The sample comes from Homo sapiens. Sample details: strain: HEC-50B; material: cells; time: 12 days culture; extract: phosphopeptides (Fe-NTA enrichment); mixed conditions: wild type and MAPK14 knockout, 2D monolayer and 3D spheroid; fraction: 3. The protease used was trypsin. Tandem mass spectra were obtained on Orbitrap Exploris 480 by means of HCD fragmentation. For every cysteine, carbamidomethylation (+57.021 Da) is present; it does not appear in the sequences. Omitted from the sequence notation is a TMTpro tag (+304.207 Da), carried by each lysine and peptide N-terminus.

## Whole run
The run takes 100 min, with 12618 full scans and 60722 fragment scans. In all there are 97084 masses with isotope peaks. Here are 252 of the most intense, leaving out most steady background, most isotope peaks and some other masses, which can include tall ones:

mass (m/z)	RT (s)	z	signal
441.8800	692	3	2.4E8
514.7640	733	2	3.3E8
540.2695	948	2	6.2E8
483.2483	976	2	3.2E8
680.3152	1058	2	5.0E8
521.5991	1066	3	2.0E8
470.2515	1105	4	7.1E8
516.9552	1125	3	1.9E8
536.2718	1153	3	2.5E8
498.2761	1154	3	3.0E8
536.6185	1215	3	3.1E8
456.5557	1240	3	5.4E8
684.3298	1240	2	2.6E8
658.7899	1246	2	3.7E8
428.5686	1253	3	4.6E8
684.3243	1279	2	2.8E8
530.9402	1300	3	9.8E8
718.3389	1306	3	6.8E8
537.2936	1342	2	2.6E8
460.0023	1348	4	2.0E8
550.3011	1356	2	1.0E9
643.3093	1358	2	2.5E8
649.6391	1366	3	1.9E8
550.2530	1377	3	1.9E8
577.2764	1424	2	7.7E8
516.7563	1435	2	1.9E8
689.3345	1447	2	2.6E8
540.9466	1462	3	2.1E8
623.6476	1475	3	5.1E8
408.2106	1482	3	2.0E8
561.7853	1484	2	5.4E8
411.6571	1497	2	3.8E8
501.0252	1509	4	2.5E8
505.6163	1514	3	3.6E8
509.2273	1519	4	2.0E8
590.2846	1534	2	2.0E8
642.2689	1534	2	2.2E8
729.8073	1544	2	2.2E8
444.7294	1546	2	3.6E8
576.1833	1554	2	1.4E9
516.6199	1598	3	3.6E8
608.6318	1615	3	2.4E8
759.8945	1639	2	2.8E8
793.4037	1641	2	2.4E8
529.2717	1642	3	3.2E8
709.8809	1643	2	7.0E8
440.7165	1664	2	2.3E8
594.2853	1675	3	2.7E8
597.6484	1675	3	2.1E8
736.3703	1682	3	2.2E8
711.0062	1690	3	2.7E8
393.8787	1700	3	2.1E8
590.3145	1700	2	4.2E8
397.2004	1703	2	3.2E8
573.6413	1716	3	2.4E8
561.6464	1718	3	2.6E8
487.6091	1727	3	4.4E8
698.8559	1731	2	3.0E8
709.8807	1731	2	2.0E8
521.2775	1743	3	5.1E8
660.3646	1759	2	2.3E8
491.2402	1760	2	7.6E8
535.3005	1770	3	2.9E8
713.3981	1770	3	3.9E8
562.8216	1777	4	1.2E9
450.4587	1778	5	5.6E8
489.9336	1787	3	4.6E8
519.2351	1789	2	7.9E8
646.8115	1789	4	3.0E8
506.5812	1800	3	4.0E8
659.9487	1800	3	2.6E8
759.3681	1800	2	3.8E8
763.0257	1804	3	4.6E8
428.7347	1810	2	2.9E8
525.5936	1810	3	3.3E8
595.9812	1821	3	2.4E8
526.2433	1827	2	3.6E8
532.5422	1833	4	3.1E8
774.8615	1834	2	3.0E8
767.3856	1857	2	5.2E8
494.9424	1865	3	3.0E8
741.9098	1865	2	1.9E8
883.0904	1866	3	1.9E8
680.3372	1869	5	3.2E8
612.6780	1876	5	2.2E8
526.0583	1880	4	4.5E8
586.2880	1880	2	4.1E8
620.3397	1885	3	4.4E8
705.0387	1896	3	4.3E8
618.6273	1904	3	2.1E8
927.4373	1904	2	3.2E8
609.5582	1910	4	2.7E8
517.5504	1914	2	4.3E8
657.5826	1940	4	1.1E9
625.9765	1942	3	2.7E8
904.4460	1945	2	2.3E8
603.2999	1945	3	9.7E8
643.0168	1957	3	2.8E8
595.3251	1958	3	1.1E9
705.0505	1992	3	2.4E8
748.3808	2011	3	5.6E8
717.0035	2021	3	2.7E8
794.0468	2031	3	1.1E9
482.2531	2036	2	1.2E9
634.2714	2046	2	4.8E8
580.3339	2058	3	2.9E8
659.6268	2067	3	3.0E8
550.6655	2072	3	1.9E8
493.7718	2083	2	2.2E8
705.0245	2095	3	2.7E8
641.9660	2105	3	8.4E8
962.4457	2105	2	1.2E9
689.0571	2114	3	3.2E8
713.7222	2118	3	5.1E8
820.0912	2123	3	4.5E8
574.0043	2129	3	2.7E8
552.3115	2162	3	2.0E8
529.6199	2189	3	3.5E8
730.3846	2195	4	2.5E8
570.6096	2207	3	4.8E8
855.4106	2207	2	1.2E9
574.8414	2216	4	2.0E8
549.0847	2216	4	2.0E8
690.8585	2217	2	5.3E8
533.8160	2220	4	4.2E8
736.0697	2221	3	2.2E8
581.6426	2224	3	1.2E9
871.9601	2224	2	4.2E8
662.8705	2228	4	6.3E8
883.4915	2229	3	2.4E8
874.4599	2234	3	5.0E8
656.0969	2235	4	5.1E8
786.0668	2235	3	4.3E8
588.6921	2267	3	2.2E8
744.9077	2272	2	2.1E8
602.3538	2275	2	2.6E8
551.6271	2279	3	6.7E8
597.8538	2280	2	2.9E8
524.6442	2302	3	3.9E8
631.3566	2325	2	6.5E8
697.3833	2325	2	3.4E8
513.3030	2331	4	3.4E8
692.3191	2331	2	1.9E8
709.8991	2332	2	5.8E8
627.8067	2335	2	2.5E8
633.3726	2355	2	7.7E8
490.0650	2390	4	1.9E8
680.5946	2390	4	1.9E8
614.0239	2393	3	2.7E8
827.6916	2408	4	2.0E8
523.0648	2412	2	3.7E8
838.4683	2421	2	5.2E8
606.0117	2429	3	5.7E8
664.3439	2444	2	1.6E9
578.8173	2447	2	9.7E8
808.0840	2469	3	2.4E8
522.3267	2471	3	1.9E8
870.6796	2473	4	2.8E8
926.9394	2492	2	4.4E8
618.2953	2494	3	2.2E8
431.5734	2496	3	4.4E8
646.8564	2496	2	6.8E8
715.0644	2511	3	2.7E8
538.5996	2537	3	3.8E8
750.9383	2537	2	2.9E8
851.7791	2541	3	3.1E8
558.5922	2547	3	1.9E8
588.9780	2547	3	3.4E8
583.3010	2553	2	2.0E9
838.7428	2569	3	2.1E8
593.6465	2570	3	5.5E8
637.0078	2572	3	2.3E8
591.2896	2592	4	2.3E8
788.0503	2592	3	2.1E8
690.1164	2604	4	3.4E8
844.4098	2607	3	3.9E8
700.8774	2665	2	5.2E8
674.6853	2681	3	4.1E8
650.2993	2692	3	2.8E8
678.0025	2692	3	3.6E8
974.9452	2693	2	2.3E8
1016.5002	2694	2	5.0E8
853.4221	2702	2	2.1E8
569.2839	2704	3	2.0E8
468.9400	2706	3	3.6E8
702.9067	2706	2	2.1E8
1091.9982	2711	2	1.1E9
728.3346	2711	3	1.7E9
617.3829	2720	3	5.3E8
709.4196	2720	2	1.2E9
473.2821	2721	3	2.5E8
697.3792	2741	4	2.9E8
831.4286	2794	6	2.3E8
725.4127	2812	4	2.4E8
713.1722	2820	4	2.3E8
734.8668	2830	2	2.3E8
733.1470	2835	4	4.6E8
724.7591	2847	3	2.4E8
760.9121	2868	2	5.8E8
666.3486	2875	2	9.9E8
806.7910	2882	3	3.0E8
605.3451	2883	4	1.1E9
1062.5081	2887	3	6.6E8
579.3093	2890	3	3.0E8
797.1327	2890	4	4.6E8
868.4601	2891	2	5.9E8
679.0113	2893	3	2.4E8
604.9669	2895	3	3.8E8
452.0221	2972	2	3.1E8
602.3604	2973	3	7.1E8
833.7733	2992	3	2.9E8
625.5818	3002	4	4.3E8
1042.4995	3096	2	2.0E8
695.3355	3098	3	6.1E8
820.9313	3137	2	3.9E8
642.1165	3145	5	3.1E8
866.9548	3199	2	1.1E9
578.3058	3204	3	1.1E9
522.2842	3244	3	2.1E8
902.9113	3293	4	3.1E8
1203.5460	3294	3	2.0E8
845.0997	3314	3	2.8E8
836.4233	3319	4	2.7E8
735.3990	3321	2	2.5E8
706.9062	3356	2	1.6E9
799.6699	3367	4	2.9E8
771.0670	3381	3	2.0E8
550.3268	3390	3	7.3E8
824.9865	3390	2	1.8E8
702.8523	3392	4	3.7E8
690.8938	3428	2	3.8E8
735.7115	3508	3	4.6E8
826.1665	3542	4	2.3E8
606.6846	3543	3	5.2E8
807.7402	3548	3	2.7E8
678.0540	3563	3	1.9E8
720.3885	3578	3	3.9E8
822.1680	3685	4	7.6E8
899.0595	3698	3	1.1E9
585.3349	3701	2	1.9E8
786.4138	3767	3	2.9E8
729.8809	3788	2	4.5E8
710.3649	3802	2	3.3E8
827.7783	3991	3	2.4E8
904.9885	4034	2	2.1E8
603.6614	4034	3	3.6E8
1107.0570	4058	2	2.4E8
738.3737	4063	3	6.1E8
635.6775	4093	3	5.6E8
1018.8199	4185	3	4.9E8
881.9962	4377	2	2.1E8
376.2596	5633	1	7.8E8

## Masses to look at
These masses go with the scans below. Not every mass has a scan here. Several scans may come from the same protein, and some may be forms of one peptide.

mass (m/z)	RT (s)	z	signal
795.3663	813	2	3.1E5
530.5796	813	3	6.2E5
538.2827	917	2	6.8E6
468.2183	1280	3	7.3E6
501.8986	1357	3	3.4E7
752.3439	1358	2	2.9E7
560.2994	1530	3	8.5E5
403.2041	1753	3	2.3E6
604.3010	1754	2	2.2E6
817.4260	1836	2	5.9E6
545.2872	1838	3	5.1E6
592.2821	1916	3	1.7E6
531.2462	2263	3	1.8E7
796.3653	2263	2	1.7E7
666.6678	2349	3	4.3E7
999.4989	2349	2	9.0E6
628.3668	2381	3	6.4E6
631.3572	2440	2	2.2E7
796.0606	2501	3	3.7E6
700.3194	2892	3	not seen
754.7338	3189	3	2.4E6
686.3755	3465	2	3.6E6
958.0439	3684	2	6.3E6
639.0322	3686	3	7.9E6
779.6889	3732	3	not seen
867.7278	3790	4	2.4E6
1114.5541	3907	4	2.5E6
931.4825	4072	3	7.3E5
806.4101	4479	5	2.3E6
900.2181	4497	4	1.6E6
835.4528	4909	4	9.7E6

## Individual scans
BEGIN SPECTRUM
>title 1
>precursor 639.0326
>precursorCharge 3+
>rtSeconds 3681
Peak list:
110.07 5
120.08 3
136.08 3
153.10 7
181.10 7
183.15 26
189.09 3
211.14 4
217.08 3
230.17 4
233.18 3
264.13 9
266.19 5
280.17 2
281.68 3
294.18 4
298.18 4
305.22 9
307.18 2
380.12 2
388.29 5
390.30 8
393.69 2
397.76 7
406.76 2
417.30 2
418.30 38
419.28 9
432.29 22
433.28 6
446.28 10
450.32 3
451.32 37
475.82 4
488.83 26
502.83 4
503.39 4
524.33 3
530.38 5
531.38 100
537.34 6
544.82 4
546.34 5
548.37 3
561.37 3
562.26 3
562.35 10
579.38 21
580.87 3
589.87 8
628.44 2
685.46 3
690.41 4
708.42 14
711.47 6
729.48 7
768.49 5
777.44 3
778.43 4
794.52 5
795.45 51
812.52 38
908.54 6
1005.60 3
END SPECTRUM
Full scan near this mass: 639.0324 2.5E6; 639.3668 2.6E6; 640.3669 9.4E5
Potential peptides:
#1 ILPTT(+79.97)PISEQK | high, 99%
Peak assignments: y1 = 451.32; y2 = 579.38; y3 = 708.42; y4 = 795.45; y5 = 908.54; y6 = 1005.60; b1 = 418.30; b2 = 531.38; b3 = 628.44; b4 = 729.48; y2-H2O = 561.37; y2-NH3 = 562.35; y2-NH3 2+ = 281.68; y3-H2O = 690.41; y4-H2O = 777.44; y4-NH3 = 778.43; y7-H3PO4 2+ = 544.82; b4-H2O = 711.47; b5-H3PO4 = 812.52; a1 = 390.30; a2 = 503.39; internal LP-CO = 183.15; internal SE-CO = 189.09; internal LP = 211.14; internal SE = 217.08; internal PIS-H2O = 280.17; internal PIS = 298.18; internal PTT(+79.97) = 380.12; cleaved tag = 305.22

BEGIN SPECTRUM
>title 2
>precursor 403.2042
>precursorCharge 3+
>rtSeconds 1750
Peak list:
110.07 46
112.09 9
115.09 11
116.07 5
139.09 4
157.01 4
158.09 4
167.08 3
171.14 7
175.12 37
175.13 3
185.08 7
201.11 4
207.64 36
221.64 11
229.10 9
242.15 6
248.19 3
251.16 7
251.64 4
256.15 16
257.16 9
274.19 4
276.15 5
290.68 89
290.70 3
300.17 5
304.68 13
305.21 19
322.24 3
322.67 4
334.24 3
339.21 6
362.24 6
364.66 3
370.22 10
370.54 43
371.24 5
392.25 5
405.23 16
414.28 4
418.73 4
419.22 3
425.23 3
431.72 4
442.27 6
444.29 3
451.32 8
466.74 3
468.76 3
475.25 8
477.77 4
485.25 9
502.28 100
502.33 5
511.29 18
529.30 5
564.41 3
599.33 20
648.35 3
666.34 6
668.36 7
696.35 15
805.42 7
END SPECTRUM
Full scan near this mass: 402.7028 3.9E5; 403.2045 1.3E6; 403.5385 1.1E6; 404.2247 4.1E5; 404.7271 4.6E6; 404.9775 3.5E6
Potential peptides:
#1 HS(+79.97)PPMVR | high, 99%
Peak assignments: y1 = 175.12; y2 = 274.19; y3 = 405.23; y4 = 502.28; y4 2+ = 251.64; y5 = 599.33; y5 2+ = 300.17; b1 = 442.27; b1 2+ = 221.64; y1-NH3 = 158.09; y2-NH3 = 257.16; y4-NH3 = 485.25; y6-H3PO4 = 668.36; b2-H3PO4 = 511.29; b2-H3PO4 2+ = 256.15; b3-H3PO4 2+ = 304.68; b5-H3PO4 2+ = 418.73; a1 = 414.28; prec-H3PO4 3+ = 370.54; internal PM-CO = 201.11; internal PM = 229.10; H immonium = 110.07; R-NH3 immonium = 112.09; cleaved tag = 305.21

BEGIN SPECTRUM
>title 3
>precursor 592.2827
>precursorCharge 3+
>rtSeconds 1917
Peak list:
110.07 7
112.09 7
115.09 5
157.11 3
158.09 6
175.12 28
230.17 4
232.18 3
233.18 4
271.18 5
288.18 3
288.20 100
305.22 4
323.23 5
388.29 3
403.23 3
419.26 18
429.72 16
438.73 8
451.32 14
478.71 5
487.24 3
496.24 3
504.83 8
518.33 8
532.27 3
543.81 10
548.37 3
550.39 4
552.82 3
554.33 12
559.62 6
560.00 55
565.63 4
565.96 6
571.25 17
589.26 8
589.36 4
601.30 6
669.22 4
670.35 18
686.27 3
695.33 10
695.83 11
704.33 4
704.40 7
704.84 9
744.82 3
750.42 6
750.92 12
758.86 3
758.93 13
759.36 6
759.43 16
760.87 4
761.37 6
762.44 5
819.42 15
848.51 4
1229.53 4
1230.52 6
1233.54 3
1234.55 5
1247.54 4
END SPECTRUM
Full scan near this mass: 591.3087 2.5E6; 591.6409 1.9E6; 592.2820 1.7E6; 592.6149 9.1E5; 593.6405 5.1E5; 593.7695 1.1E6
Potential peptides:
#1 NVADDTRS(+79.97)EDLR | fairly high, 90%
#2 NVADDT(+79.97)RSEDLR | very low, 5%
Peak assignments for the first candidate: y1 = 175.12; y2 = 288.20; y3 = 403.23; y4 = 532.27; y7 2+ = 478.71; b1 = 419.26; b2 = 518.33; b3 = 589.36; b5 = 819.42; y1-H2O = 157.11; y1-NH3 = 158.09; y2-NH3 = 271.18; y5-H3PO4 = 601.30; y7-H3PO4 2+ = 429.72; y8-H3PO4 2+ = 487.24; b10-H3PO4 2+ = 695.33; prec-H3PO4 3+ = 559.62; R-NH3 immonium = 112.09; cleaved tag = 305.22; b10-H3PO4 2+ isotope = 695.83

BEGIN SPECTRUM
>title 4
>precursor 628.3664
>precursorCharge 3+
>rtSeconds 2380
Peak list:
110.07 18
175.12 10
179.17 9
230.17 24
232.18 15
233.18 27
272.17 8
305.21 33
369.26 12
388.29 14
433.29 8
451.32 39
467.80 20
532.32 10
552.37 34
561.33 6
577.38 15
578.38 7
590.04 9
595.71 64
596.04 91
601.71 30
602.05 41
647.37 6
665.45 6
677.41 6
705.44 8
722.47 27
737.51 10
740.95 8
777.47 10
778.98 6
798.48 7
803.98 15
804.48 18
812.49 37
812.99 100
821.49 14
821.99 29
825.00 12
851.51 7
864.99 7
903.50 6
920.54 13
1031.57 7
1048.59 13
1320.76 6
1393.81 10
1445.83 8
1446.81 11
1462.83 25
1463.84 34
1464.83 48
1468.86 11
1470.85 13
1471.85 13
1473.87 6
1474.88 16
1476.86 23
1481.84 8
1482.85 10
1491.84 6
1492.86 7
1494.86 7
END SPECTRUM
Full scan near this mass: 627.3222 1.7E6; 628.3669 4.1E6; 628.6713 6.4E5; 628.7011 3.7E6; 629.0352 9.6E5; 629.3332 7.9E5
Potential peptides:
#1 KQS(+79.97)EGLTK | high, 99%
Peak assignments: y1 = 451.32; y2 = 552.37; y3 = 665.45; y4 = 722.47; y5 = 851.51; b1 = 737.51; b1 2+ = 369.26; b2 2+ = 433.29; y4-NH3 = 705.44; y6-H3PO4 = 920.54; y7-H3PO4 = 1048.59; b3-H3PO4 2+ = 467.80; b4-H3PO4 2+ = 532.32; prec-H3PO4 3+ = 595.71; cleaved tag = 305.21; prec-H3PO4 3+ isotope = 596.04

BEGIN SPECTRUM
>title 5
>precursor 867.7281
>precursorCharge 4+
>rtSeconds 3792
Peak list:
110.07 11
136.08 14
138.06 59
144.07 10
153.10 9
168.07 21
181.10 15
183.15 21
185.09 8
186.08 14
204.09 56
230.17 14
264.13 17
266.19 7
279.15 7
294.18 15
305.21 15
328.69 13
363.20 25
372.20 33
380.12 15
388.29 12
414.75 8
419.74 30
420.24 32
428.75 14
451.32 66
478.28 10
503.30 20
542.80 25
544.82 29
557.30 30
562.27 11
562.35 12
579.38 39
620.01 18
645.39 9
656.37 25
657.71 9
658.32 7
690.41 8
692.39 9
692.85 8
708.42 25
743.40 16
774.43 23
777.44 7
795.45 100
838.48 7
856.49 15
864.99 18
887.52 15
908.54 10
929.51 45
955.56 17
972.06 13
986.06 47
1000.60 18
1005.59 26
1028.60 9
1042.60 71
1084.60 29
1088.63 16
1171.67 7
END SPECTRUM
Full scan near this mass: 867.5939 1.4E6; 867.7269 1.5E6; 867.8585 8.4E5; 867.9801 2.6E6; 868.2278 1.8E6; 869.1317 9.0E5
Compared with scan 1, the neutral mass is about 1552.81 Da heavier. Recurring here: scan 1's y1, y2, y3, y4, y5 and y6.
Potential peptides:
#1 DHVSIVEPKDEILPTT(+79.97)PISEQK | high, 98%
Peak assignments: y1 = 451.32; y2 = 579.38; y3 = 708.42; y4 = 795.45; y5 = 908.54; y6 = 1005.59; y6 2+ = 503.30; y9 2+ = 692.85; b1 = 420.24; b2 = 557.30; b2 2+ = 279.15; b3 = 656.37; b3 2+ = 328.69; b4 = 743.40; b4 2+ = 372.20; b5 = 856.49; b5 2+ = 428.75; b6 = 955.56; b6 2+ = 478.28; b7 = 1084.60; b7 2+ = 542.80; b10 2+ = 864.99; b11 2+ = 929.51; b11 3+ = 620.01; b12 2+ = 986.06; b12 3+ = 657.71; b13 2+ = 1042.60; y2-NH3 = 562.35; y3-H2O = 690.41; y4-H2O = 777.44; y7-H3PO4 = 1088.63; y7-H3PO4 2+ = 544.82; b4-H2O 2+ = 363.20; b5-H2O = 838.48; b5-H2O 2+ = 419.74; internal PTT(+79.97) = 380.12; internal PKD = 645.39; internal EPKD = 774.43; internal PKDEI = 887.52; internal PKDEIL = 1000.60; H immonium = 110.07; cleaved tag = 305.21

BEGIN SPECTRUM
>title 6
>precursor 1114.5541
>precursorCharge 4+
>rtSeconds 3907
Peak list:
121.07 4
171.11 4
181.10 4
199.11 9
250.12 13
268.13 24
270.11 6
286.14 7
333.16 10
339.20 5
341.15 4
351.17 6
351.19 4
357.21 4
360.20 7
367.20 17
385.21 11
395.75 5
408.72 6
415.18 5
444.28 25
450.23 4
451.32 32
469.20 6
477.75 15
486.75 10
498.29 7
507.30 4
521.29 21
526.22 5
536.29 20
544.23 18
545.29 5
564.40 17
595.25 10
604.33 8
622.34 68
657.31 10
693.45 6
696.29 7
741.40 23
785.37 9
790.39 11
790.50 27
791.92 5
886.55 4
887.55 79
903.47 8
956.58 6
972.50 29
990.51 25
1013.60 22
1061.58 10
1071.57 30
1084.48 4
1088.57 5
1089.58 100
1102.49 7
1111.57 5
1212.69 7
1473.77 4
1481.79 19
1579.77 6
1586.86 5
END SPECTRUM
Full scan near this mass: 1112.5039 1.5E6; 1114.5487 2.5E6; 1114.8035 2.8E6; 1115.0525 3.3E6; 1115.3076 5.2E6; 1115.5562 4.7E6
Potential peptides:
#1 TDTPPSSVPTSVISTPSTEEIQSETPGDAQGS(+79.97)PPELK | fairly high, 90%
Peak assignments: y1 = 451.32; y2 = 564.40; y3 = 693.45; y4 = 790.50; y4 2+ = 395.75; y5 = 887.55; y5 2+ = 444.28; y7 = 1111.57; y12 = 1579.77; y12 2+ = 790.39; b2 = 521.29; b3 = 622.34; b6 = 903.47; b7 = 990.51; b8 = 1089.58; b12 = 1473.77; b13 = 1586.86; y6-H3PO4 = 956.58; y7-H3PO4 = 1013.60; y7-H3PO4 2+ = 507.30; y9-H3PO4 = 1212.69; y12-H3PO4 = 1481.79; y12-H3PO4 2+ = 741.40; y13-H3PO4 2+ = 791.92; b3-H2O = 604.33; b7-H2O = 972.50; b8-H2O = 1071.57; a8 = 1061.58; internal TP-CO = 171.11; internal TP-H2O = 181.10; internal TP = 199.11; internal PTS-H2O = 268.13; internal PGD = 270.11; internal PTS = 286.14; internal PGDA = 341.15; internal SVPT = 385.21; internal PSTE = 415.18; internal PGDAQ = 469.20; internal PTSVI = 498.29; internal PSTEE = 544.23; internal PSTEEI = 657.31

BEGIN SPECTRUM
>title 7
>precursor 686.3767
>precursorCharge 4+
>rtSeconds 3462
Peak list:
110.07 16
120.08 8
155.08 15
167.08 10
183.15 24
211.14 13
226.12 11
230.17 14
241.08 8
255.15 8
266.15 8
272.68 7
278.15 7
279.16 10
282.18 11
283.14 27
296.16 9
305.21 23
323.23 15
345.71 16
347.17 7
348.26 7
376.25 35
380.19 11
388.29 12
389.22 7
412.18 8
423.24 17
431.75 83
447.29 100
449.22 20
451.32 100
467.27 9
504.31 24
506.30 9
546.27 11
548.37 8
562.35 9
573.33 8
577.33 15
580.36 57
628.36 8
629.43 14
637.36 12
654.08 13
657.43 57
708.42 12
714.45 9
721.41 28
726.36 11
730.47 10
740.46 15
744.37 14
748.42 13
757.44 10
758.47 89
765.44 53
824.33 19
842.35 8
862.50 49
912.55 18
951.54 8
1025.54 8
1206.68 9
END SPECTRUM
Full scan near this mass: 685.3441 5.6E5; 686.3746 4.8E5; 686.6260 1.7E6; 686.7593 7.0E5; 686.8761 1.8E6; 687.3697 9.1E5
Potential peptides:
#1 AAPLTPGPQS(+79.97)PPTPLAPGQEK | medium, 75%
#2 AAPLTPGPQSPPT(+79.97)PLAPGQEK | very low, 25%
Peak assignments for the first candidate: y1 = 451.32; y2 = 580.36; y3 = 708.42; y4 = 765.44; y5 = 862.50; y5 2+ = 431.75; y6 2+ = 467.27; b1 = 376.25; b2 = 447.29; b4 = 657.43; b5 = 758.47; b7 = 912.55; y2-H2O = 562.35; y3-H2O 2+ = 345.71; y4-NH3 = 748.42; y5-NH3 2+ = 423.24; b5-H2O = 740.46; b10-H3PO4 = 1206.68; a1 = 348.26; a4 = 629.43; a5 = 730.47; internal PG = 155.08; internal PL-CO = 183.15; internal PL = 211.14; internal PQ = 226.12; internal PPT-H2O = 278.15; internal APL = 282.18; internal GPQ = 283.14; internal PPT = 296.16; internal PGPQ = 380.19; internal PGQE = 412.18; internal PPTPL = 506.30; internal PPTPLA = 577.33; cleaved tag = 305.21

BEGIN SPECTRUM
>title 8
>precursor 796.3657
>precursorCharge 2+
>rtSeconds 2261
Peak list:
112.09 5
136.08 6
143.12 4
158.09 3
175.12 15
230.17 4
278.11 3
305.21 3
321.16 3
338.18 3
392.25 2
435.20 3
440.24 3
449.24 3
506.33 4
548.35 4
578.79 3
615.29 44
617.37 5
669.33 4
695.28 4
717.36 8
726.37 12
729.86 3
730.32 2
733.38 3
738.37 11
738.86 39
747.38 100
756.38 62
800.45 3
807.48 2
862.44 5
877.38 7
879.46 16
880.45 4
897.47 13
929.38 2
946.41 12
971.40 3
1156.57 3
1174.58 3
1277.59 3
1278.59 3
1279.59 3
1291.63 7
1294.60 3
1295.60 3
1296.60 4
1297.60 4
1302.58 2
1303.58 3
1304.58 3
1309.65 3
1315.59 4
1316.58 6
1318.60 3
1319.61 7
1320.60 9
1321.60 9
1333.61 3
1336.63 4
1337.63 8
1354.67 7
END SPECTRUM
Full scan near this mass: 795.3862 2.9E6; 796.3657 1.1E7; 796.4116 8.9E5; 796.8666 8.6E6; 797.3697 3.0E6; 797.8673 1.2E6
Potential peptides:
#1 SRS(+79.97)FDYNYR | high, 99%
Peak assignments: y1 = 175.12; y2 = 338.18; y4 = 615.29; y5 = 730.32; y6 = 877.38; b1 = 392.25; b2 = 548.35; y1-NH3 = 158.09; y2-NH3 = 321.16; y3-NH3 = 435.20; y7-H3PO4 = 946.41; b3-H3PO4 = 617.37; b5-H3PO4 = 879.46; b5-H3PO4 2+ = 440.24; b7-H3PO4 = 1156.57; b7-H3PO4 2+ = 578.79; prec-H3PO4 2+ = 747.38; internal YN = 278.11; R-NH3 immonium = 112.09; Y immonium = 136.08; cleaved tag = 305.21

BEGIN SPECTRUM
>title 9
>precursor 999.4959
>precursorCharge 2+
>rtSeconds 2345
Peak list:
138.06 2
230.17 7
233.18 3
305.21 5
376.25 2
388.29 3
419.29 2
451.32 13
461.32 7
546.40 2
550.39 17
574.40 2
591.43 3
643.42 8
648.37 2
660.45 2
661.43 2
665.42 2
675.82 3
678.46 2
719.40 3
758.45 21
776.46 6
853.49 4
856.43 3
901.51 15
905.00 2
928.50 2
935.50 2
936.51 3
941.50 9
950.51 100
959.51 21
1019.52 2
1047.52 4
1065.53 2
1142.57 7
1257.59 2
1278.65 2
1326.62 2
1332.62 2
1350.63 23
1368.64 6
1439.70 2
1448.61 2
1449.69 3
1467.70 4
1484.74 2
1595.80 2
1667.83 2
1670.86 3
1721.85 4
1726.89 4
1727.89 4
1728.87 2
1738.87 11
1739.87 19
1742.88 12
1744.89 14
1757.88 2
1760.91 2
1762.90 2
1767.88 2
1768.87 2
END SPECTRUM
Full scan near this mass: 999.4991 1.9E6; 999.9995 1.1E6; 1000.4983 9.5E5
Potential peptides:
#1 RLS(+79.97)DCESTDVK | fairly high, 95%
Peak assignments: y1 = 451.32; y2 = 550.39; y3 = 665.42; y5 = 853.49; y7 = 1142.57; y8 = 1257.59; b1 = 461.32; b2 = 574.40; b4 = 856.43; b9 = 1448.61; y9-H3PO4 = 1326.62; y10-H3PO4 = 1439.70; b3-H3PO4 = 643.42; b4-H3PO4 = 758.45; b6-H3PO4 = 1047.52; b9-H3PO4 = 1350.63; b9-H3PO4 2+ = 675.82; b10-H3PO4 = 1449.69; a2 = 546.40; prec-H3PO4 2+ = 950.51; cleaved tag = 305.21

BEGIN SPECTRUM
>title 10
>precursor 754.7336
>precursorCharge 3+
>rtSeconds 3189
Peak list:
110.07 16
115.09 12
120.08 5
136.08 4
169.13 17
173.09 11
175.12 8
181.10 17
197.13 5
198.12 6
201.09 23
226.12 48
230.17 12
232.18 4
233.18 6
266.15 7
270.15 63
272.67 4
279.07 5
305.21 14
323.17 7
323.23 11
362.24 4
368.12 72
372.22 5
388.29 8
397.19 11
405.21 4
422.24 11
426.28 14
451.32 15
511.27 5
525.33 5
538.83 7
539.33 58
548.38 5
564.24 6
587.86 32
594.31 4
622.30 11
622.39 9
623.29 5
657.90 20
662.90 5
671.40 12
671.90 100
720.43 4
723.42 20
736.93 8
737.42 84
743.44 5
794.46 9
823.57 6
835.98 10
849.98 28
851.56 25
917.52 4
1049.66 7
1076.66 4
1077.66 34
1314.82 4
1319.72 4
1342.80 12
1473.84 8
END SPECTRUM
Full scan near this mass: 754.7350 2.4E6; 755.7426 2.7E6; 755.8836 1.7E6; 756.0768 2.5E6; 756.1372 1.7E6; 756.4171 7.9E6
Potential peptides:
#1 GGKPEPPAMPQPVPT(+79.97)A | high, 99%
Peak assignments: y3 = 368.12; y5 = 564.24; b1 = 362.24; b3 = 851.56; b3 2+ = 426.28; b5 = 1077.66; b5 2+ = 539.33; b6 2+ = 587.86; b8 = 1342.80; b8 2+ = 671.90; b9 = 1473.84; b9 2+ = 737.42; b11 2+ = 849.98; y2-H3PO4 = 173.09; y3-H3PO4 = 270.15; b8-H2O 2+ = 662.90; a3 = 823.57; a5 = 1049.66; internal PV-CO = 169.13; internal PV = 197.13; internal PQ-CO = 198.12; internal PQ = 226.12; internal PPA = 266.15; internal PT(+79.97) = 279.07; internal PQP = 323.17; internal PPAM = 397.19; internal PQPV = 422.24; internal PPAMPQ = 622.30; cleaved tag = 305.21

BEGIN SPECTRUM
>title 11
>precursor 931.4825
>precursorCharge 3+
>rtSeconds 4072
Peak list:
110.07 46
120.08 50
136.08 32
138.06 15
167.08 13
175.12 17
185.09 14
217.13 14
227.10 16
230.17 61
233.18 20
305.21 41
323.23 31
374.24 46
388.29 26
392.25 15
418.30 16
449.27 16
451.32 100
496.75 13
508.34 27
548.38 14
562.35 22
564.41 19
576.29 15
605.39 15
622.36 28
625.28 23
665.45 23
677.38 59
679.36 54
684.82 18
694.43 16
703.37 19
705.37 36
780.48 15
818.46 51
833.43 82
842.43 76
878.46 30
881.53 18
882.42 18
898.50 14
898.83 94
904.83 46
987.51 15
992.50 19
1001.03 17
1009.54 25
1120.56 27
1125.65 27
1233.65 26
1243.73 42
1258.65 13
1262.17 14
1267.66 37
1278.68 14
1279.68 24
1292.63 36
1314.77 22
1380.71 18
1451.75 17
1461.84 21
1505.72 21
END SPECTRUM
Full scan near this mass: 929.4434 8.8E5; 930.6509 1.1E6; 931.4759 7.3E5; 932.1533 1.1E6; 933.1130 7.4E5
Potential peptides: no reliable match

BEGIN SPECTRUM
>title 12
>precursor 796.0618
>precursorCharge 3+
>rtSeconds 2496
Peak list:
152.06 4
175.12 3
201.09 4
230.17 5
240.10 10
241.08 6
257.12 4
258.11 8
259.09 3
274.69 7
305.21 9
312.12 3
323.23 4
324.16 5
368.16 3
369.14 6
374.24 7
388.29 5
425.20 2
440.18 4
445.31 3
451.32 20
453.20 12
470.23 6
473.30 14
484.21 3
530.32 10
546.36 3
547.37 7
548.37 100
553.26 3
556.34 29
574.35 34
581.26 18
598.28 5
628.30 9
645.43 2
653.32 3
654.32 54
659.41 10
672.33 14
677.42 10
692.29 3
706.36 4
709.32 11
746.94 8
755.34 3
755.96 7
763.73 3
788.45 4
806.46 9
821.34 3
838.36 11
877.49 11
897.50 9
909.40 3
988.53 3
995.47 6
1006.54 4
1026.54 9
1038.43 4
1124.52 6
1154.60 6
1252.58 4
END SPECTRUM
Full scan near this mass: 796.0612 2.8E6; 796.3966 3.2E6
Potential peptides:
#1 S(+79.97)VTPPEEQQEAEEPK | high, 98%
Peak assignments: y1 = 451.32; y2 = 548.37; y2 2+ = 274.69; y3 = 677.42; y4 = 806.46; y5 = 877.49; y6 = 1006.54; b3 = 672.33; b6 = 995.47; b7 = 1124.52; b8 = 1252.58; y3-H2O = 659.41; y4-H2O = 788.45; y6-H2O = 988.53; b2-H3PO4 = 473.30; b3-H3PO4 = 574.35; b3-H2O = 654.32; b6-H3PO4 = 897.50; b7-H3PO4 = 1026.54; b8-H3PO4 = 1154.60; internal EA = 201.09; internal EQ-H2O = 240.10; internal EE-H2O = 241.08; internal QQ = 257.12; internal EQ = 258.11; internal EE = 259.09; internal PPE = 324.16; internal TPPE = 425.20; internal PPEE = 453.20; internal PEEQ = 484.21; internal PPEEQ = 581.26; internal PPEEQQ = 709.32; cleaved tag = 305.21

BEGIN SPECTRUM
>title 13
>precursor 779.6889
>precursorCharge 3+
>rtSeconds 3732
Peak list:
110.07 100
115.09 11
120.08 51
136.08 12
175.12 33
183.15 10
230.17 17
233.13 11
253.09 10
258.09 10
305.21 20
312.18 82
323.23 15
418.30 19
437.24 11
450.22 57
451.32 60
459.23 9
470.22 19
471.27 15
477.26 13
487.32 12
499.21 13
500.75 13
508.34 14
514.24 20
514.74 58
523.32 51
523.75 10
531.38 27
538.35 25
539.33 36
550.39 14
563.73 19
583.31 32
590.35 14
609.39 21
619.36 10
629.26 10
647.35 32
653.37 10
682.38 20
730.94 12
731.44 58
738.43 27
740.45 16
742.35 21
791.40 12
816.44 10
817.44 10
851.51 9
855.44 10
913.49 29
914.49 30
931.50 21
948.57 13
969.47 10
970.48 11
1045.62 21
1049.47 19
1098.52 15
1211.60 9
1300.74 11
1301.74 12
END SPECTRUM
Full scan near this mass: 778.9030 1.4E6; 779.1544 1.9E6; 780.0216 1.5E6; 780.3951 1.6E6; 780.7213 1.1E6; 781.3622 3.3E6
Potential peptides:
#1 S(+79.97)LCHDEIENLLDSDHR | high, 98%
Peak assignments: y1 = 175.12; y2 = 312.18; y4 = 514.24; y5 = 629.26; y6 = 742.35; y7 = 855.44; y8 = 969.47; y9 = 1098.52; y10 = 1211.60; b5 2+ = 499.21; b6 2+ = 563.73; b2-H3PO4 = 487.32; b3-H3PO4 = 647.35; b5-H3PO4 2+ = 450.22; b6-H3PO4 2+ = 514.74; H immonium = 110.07; cleaved tag = 305.21; y8 isotope = 970.48

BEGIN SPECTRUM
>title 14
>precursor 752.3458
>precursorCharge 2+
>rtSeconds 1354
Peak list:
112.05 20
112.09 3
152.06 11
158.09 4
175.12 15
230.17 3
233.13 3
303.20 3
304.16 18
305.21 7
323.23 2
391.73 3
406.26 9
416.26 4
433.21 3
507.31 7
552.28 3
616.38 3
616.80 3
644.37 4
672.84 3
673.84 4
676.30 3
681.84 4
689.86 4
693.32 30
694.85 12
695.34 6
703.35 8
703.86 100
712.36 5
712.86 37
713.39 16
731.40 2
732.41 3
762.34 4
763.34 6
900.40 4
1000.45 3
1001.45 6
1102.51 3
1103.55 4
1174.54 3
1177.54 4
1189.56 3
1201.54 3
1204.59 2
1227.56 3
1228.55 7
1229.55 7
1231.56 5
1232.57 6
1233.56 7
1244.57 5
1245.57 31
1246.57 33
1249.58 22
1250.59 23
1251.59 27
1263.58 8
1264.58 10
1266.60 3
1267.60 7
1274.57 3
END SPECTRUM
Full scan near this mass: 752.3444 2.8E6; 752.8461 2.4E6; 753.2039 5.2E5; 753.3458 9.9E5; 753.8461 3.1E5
Potential peptides:
#1 TTHS(+79.97)PYEER | high, 99%
Peak assignments: y1 = 175.12; y2 = 304.16; y3 = 433.21; y5 = 693.32; b1 = 406.26; b2 = 507.31; b3 = 644.37; y1-NH3 = 158.09; y6-H3PO4 = 762.34; y8-H3PO4 = 1000.45; b4-H3PO4 = 713.39; a3 = 616.38; prec-H3PO4 2+ = 703.35; R-NH3 immonium = 112.09; cleaved tag = 305.21

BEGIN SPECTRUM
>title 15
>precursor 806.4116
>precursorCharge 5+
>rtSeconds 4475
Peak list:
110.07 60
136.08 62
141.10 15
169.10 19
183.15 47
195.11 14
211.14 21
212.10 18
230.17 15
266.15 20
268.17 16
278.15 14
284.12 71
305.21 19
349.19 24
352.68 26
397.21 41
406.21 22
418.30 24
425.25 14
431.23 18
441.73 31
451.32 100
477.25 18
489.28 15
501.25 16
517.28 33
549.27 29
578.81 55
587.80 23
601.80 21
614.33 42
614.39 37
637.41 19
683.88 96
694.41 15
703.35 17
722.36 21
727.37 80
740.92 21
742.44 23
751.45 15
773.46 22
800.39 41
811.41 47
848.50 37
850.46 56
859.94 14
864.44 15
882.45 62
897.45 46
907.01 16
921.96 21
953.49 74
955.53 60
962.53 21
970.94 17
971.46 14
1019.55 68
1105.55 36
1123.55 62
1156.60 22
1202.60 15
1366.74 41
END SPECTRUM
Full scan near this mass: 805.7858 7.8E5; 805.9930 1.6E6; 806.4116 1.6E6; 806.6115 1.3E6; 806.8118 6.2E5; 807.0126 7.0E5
Potential peptides:
#1 SSSSSAAAST(+79.97)PPPGPPAPADPLGYLPLHGGYQYK at M+1 | low, 60%
#2 SSSSSAAAS(+79.97)TPPPGPPAPADPLGYLPLHGGYQYK at M+1 | very low, 30%
Peak assignments for the first candidate: y1 = 451.32; y2 = 614.39; y3 = 742.44; y5 = 962.53; y6 = 1019.55; y7 = 1156.60; y7 2+ = 578.81; y9 = 1366.74; y9 2+ = 683.88; y12 2+ = 850.46; y13 2+ = 907.01; y14 2+ = 955.53; b6 = 811.41; b7 = 882.45; b8 = 953.49; b5-H2O = 722.36; b7-H2O = 864.44; b10-H3PO4 = 1123.55; internal PA-CO = 141.10; internal PA = 169.10; internal PL-CO = 183.15; internal PP = 195.11; internal PL = 211.14; internal PPA = 266.15; internal PLG = 268.17; internal PAD = 284.12; internal PPPG = 349.19; internal ADPL = 397.21; internal PLGY = 431.23; internal PPGPPA = 517.28; internal PPAPAD = 549.27; H immonium = 110.07; Y immonium = 136.08; cleaved tag = 305.21

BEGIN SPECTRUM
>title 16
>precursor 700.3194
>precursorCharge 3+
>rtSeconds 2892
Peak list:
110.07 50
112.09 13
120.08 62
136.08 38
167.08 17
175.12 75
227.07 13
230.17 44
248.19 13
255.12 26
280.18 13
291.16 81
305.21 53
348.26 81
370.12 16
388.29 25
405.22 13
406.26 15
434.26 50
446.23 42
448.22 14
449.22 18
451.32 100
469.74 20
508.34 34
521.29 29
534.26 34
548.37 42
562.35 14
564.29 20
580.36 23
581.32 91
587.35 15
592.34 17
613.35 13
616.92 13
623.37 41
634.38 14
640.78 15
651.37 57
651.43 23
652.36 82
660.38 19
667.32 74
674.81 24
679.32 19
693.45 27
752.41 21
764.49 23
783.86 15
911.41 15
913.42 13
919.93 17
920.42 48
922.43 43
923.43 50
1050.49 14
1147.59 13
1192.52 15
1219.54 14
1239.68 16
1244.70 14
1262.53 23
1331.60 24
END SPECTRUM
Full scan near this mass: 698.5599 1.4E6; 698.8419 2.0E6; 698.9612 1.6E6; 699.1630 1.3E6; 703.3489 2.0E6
Potential peptides:
#1 EFAPS(+79.97)DEELDSYRR at M+1 | high, 99%
Peak assignments: y1 = 175.12; y4 2+ = 291.16; y6 2+ = 405.22; y7 2+ = 469.74; y8 2+ = 534.26; b1 = 434.26; b2 = 581.32; b3 = 652.36; y4-NH3 = 564.29; y5-NH3 = 679.32; y8-NH3 = 1050.49; y11-H3PO4 2+ = 674.81; y13-H3PO4 2+ = 783.86; a1 = 406.26; prec-H3PO4 3+ = 667.32; R-NH3 immonium = 112.09; F immonium = 120.08; Y immonium = 136.08; cleaved tag = 305.21

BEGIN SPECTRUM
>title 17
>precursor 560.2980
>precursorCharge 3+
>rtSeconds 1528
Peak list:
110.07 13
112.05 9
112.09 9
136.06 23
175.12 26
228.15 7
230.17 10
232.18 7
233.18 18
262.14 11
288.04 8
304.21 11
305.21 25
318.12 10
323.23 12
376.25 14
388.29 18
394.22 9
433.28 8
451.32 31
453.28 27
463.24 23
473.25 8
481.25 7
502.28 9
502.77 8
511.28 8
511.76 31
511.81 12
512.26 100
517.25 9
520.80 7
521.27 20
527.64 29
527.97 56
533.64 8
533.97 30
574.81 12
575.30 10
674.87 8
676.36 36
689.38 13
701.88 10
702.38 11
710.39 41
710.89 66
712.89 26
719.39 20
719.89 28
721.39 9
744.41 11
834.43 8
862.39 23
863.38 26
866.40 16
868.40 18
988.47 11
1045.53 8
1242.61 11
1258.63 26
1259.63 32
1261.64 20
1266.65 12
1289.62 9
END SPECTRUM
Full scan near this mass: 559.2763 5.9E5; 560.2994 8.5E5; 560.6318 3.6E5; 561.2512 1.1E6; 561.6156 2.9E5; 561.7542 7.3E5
Potential peptides:
#1 AGAGDASGT(+79.97)RK | medium, 65%
#2 AGAGDAS(+79.97)GTRK | very low, 10%
Peak assignments for the first candidate: y1 = 451.32; y2 2+ = 304.21; b1 = 376.25; b2 = 433.28; b5 = 676.36; b7 = 834.43; y6-H3PO4 2+ = 453.28; prec-H3PO4 3+ = 527.64; R-NH3 immonium = 112.09; cleaved tag = 305.21

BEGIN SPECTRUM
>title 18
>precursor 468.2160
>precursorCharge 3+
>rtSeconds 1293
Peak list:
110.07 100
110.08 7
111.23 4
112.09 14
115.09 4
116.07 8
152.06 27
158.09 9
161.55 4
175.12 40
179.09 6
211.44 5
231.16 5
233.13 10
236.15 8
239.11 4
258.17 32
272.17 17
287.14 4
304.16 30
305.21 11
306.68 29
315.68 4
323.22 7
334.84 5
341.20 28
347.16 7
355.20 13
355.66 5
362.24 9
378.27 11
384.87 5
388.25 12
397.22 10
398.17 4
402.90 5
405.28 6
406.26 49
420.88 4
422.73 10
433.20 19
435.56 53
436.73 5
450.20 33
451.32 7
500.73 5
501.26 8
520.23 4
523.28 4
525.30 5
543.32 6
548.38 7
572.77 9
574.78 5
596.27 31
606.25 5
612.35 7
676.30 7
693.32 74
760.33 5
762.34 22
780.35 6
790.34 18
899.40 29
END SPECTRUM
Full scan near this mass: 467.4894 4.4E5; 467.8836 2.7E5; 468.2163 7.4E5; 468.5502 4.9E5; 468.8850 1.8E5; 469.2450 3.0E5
Compared with scan 14, this peptide measures about 101.05 Da lighter. The peaks in common include scan 14's b1, y1, y2, y3 and y5. Moved by the same mass: that scan's b3 to 543.32 (b2 here).
Potential peptides:
#1 THS(+79.97)PYEER | high, 99%
Peak assignments: y1 = 175.12; y2 = 304.16; y3 = 433.20; y4 = 596.27; y5 = 693.32; y5 2+ = 347.16; b1 = 406.26; b2 = 543.32; b2 2+ = 272.17; b3 2+ = 355.66; y1-NH3 = 158.09; y2-NH3 = 287.14; y5-NH3 = 676.30; y6-H3PO4 = 762.34; y7-H3PO4 = 899.40; y7-H3PO4 2+ = 450.20; b3-H3PO4 = 612.35; b3-H3PO4 2+ = 306.68; b4-H3PO4 2+ = 355.20; b5-H3PO4 2+ = 436.73; b6-H3PO4 2+ = 501.26; a1 = 378.27; prec-H3PO4 3+ = 435.56; H immonium = 110.07; R-NH3 immonium = 112.09; cleaved tag = 305.21

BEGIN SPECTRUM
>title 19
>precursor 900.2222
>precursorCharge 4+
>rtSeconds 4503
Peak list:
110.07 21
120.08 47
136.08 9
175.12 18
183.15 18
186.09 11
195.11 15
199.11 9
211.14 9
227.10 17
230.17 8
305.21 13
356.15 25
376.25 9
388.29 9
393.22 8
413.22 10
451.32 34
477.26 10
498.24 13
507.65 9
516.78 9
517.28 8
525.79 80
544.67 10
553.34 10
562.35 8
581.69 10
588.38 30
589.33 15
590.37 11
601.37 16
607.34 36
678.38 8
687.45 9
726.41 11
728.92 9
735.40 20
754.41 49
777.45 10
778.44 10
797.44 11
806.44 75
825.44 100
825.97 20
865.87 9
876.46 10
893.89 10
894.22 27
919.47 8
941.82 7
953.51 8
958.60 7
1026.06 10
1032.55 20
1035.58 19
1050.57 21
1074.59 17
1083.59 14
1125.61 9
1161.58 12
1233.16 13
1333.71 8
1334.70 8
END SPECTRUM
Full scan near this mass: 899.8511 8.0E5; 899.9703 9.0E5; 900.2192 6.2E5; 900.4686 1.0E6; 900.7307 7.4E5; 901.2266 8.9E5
Potential peptides: unknown

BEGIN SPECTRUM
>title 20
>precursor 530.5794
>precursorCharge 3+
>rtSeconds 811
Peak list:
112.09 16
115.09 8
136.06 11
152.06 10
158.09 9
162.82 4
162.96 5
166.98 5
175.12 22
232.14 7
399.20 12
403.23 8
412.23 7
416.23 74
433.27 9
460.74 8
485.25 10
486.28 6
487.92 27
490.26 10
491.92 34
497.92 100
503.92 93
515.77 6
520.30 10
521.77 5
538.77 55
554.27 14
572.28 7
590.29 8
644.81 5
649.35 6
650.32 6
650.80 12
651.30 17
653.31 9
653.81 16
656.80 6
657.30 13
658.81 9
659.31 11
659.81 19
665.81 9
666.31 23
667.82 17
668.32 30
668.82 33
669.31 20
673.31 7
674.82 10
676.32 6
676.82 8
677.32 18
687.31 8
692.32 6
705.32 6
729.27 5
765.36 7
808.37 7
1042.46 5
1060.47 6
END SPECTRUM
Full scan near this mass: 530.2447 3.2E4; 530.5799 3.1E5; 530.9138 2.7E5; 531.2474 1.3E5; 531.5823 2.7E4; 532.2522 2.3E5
Potential peptides:
#1 QSERDSS(+79.97)PSGR | high, 98%
Peak assignments: y1 = 175.12; y2 = 232.14; y4 = 416.23; b1 = 433.27; b2 = 520.30; b3 = 649.35; b4 2+ = 403.23; b5 2+ = 460.74; y1-NH3 = 158.09; y4-NH3 = 399.20; y5-H3PO4 = 485.25; y6-H3PO4 = 572.28; y7-H3PO4 = 687.31; b7-H3PO4 2+ = 538.77; prec-H3PO4 3+ = 497.92; R-NH3 immonium = 112.09

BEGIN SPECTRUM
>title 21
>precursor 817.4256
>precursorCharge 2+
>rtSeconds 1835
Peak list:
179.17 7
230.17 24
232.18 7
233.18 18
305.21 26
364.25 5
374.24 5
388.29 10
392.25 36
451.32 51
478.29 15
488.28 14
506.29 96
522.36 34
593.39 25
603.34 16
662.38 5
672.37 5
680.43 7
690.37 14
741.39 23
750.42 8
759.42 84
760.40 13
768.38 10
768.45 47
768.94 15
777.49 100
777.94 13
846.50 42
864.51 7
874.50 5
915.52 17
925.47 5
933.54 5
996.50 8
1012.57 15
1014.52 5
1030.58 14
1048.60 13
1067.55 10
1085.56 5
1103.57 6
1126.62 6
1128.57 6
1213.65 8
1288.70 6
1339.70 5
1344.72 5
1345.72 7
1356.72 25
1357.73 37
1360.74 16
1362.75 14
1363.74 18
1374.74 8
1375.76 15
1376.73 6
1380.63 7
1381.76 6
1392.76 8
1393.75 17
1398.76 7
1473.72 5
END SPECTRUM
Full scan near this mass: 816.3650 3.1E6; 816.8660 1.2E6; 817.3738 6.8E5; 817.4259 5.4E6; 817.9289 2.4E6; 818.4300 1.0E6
Potential peptides:
#1 SNPSS(+79.97)PSAAK | fairly high, 85%
#2 SNPS(+79.97)SPSAAK | very low, 10%
Peak assignments for the first candidate: y1 = 451.32; y2 = 522.36; y3 = 593.39; y4 = 680.43; y5 = 777.49; y8 = 1128.57; b1 = 392.25; b2 = 506.29; b3 = 603.34; b4 = 690.37; y6-H3PO4 = 846.50; y7-H3PO4 = 933.54; y8-H3PO4 = 1030.58; b2-H2O = 488.28; b4-H2O = 672.37; b8-H3PO4 = 1014.52; b9-H3PO4 = 1085.56; a1 = 364.25; a2 = 478.29; a4 = 662.38; cleaved tag = 305.21

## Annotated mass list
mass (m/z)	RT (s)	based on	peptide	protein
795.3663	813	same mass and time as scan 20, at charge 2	QSERDSS(+79.97)PSGR	RBM15B
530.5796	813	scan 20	QSERDSS(+79.97)PSGR	RBM15B
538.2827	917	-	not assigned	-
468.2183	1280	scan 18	THS(+79.97)PYEER	RBM15B
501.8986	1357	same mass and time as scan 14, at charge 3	TTHS(+79.97)PYEER	RBM15B
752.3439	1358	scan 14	TTHS(+79.97)PYEER	RBM15B
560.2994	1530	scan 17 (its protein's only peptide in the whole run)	AGAGDASGT(+79.97)RK (uncertain)	HACD2, if the peptide is right (rests on one peptide)
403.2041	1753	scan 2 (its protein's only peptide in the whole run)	HS(+79.97)PPMVR	PRPSAP2 (rests on one peptide)
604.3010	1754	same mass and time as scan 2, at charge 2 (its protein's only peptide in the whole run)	HS(+79.97)PPMVR	PRPSAP2 (rests on one peptide)
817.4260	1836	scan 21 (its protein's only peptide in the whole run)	SNPSS(+79.97)PSAAK (site uncertain)	MRGBP (rests on one peptide)
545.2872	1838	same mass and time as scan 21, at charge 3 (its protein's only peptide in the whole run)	SNPSS(+79.97)PSAAK (site uncertain)	MRGBP (rests on one peptide)
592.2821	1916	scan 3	NVADDTRS(+79.97)EDLR (site uncertain)	SRSF10
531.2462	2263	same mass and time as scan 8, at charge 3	SRS(+79.97)FDYNYR	SRSF10
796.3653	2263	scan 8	SRS(+79.97)FDYNYR	SRSF10
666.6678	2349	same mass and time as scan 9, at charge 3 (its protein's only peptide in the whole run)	RLS(+79.97)DCESTDVK	SETX (rests on one peptide)
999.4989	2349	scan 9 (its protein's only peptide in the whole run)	RLS(+79.97)DCESTDVK	SETX (rests on one peptide)
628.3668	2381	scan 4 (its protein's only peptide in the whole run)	KQS(+79.97)EGLTK	BCAP31 (rests on one peptide)
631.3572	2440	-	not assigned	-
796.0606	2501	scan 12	S(+79.97)VTPPEEQQEAEEPK	CDC25B
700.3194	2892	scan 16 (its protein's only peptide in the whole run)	EFAPS(+79.97)DEELDSYRR at M+1	SPAG7 (rests on one peptide)
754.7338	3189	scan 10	GGKPEPPAMPQPVPT(+79.97)A	RPS3
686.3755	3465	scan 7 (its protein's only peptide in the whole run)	AAPLTPGPQS(+79.97)PPTPLAPGQEK (site uncertain)	DEAF1 (rests on one peptide)
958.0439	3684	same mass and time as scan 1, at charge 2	ILPTT(+79.97)PISEQK	RPS3
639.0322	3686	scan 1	ILPTT(+79.97)PISEQK	RPS3
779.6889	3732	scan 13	S(+79.97)LCHDEIENLLDSDHR	CDC25B
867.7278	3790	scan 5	DHVSIVEPKDEILPTT(+79.97)PISEQK	RPS3
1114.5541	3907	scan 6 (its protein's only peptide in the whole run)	TDTPPSSVPTSVISTPSTEEIQSETPGDAQGS(+79.97)PPELK	CHAF1B (rests on one peptide)
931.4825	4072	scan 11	not assigned	-
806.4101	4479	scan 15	SSSSSAAAST(+79.97)PPPGPPAPADPLGYLPLHGGYQYK at M+1 (site uncertain)	RBM15B
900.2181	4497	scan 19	not assigned	-
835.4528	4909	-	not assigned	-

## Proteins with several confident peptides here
- Scans 1, 5 and 10: 3 peptides of Small ribosomal subunit protein uS3 (RPS3, P23396). These scans cover residues 206-243 of its 243 residues.
- Scans 3 and 8: 2 peptides of Serine/arginine-rich splicing factor 10 (SRSF10, O75494). These scans cover residues 16-27 and 131-139 of its 262 residues.
- Scans 12 and 13: 2 peptides of M-phase inducer phosphatase 2 (CDC25B, P30305). These scans cover residues 353-367 and 375-390 of its 580 residues.
- Scans 14, 15, 18 and 20: 4 peptides of Putative RNA-binding protein 15B (RBM15B, Q8NDT2). These scans cover residues 4-14, 229-262 and 606-614 of its 890 residues.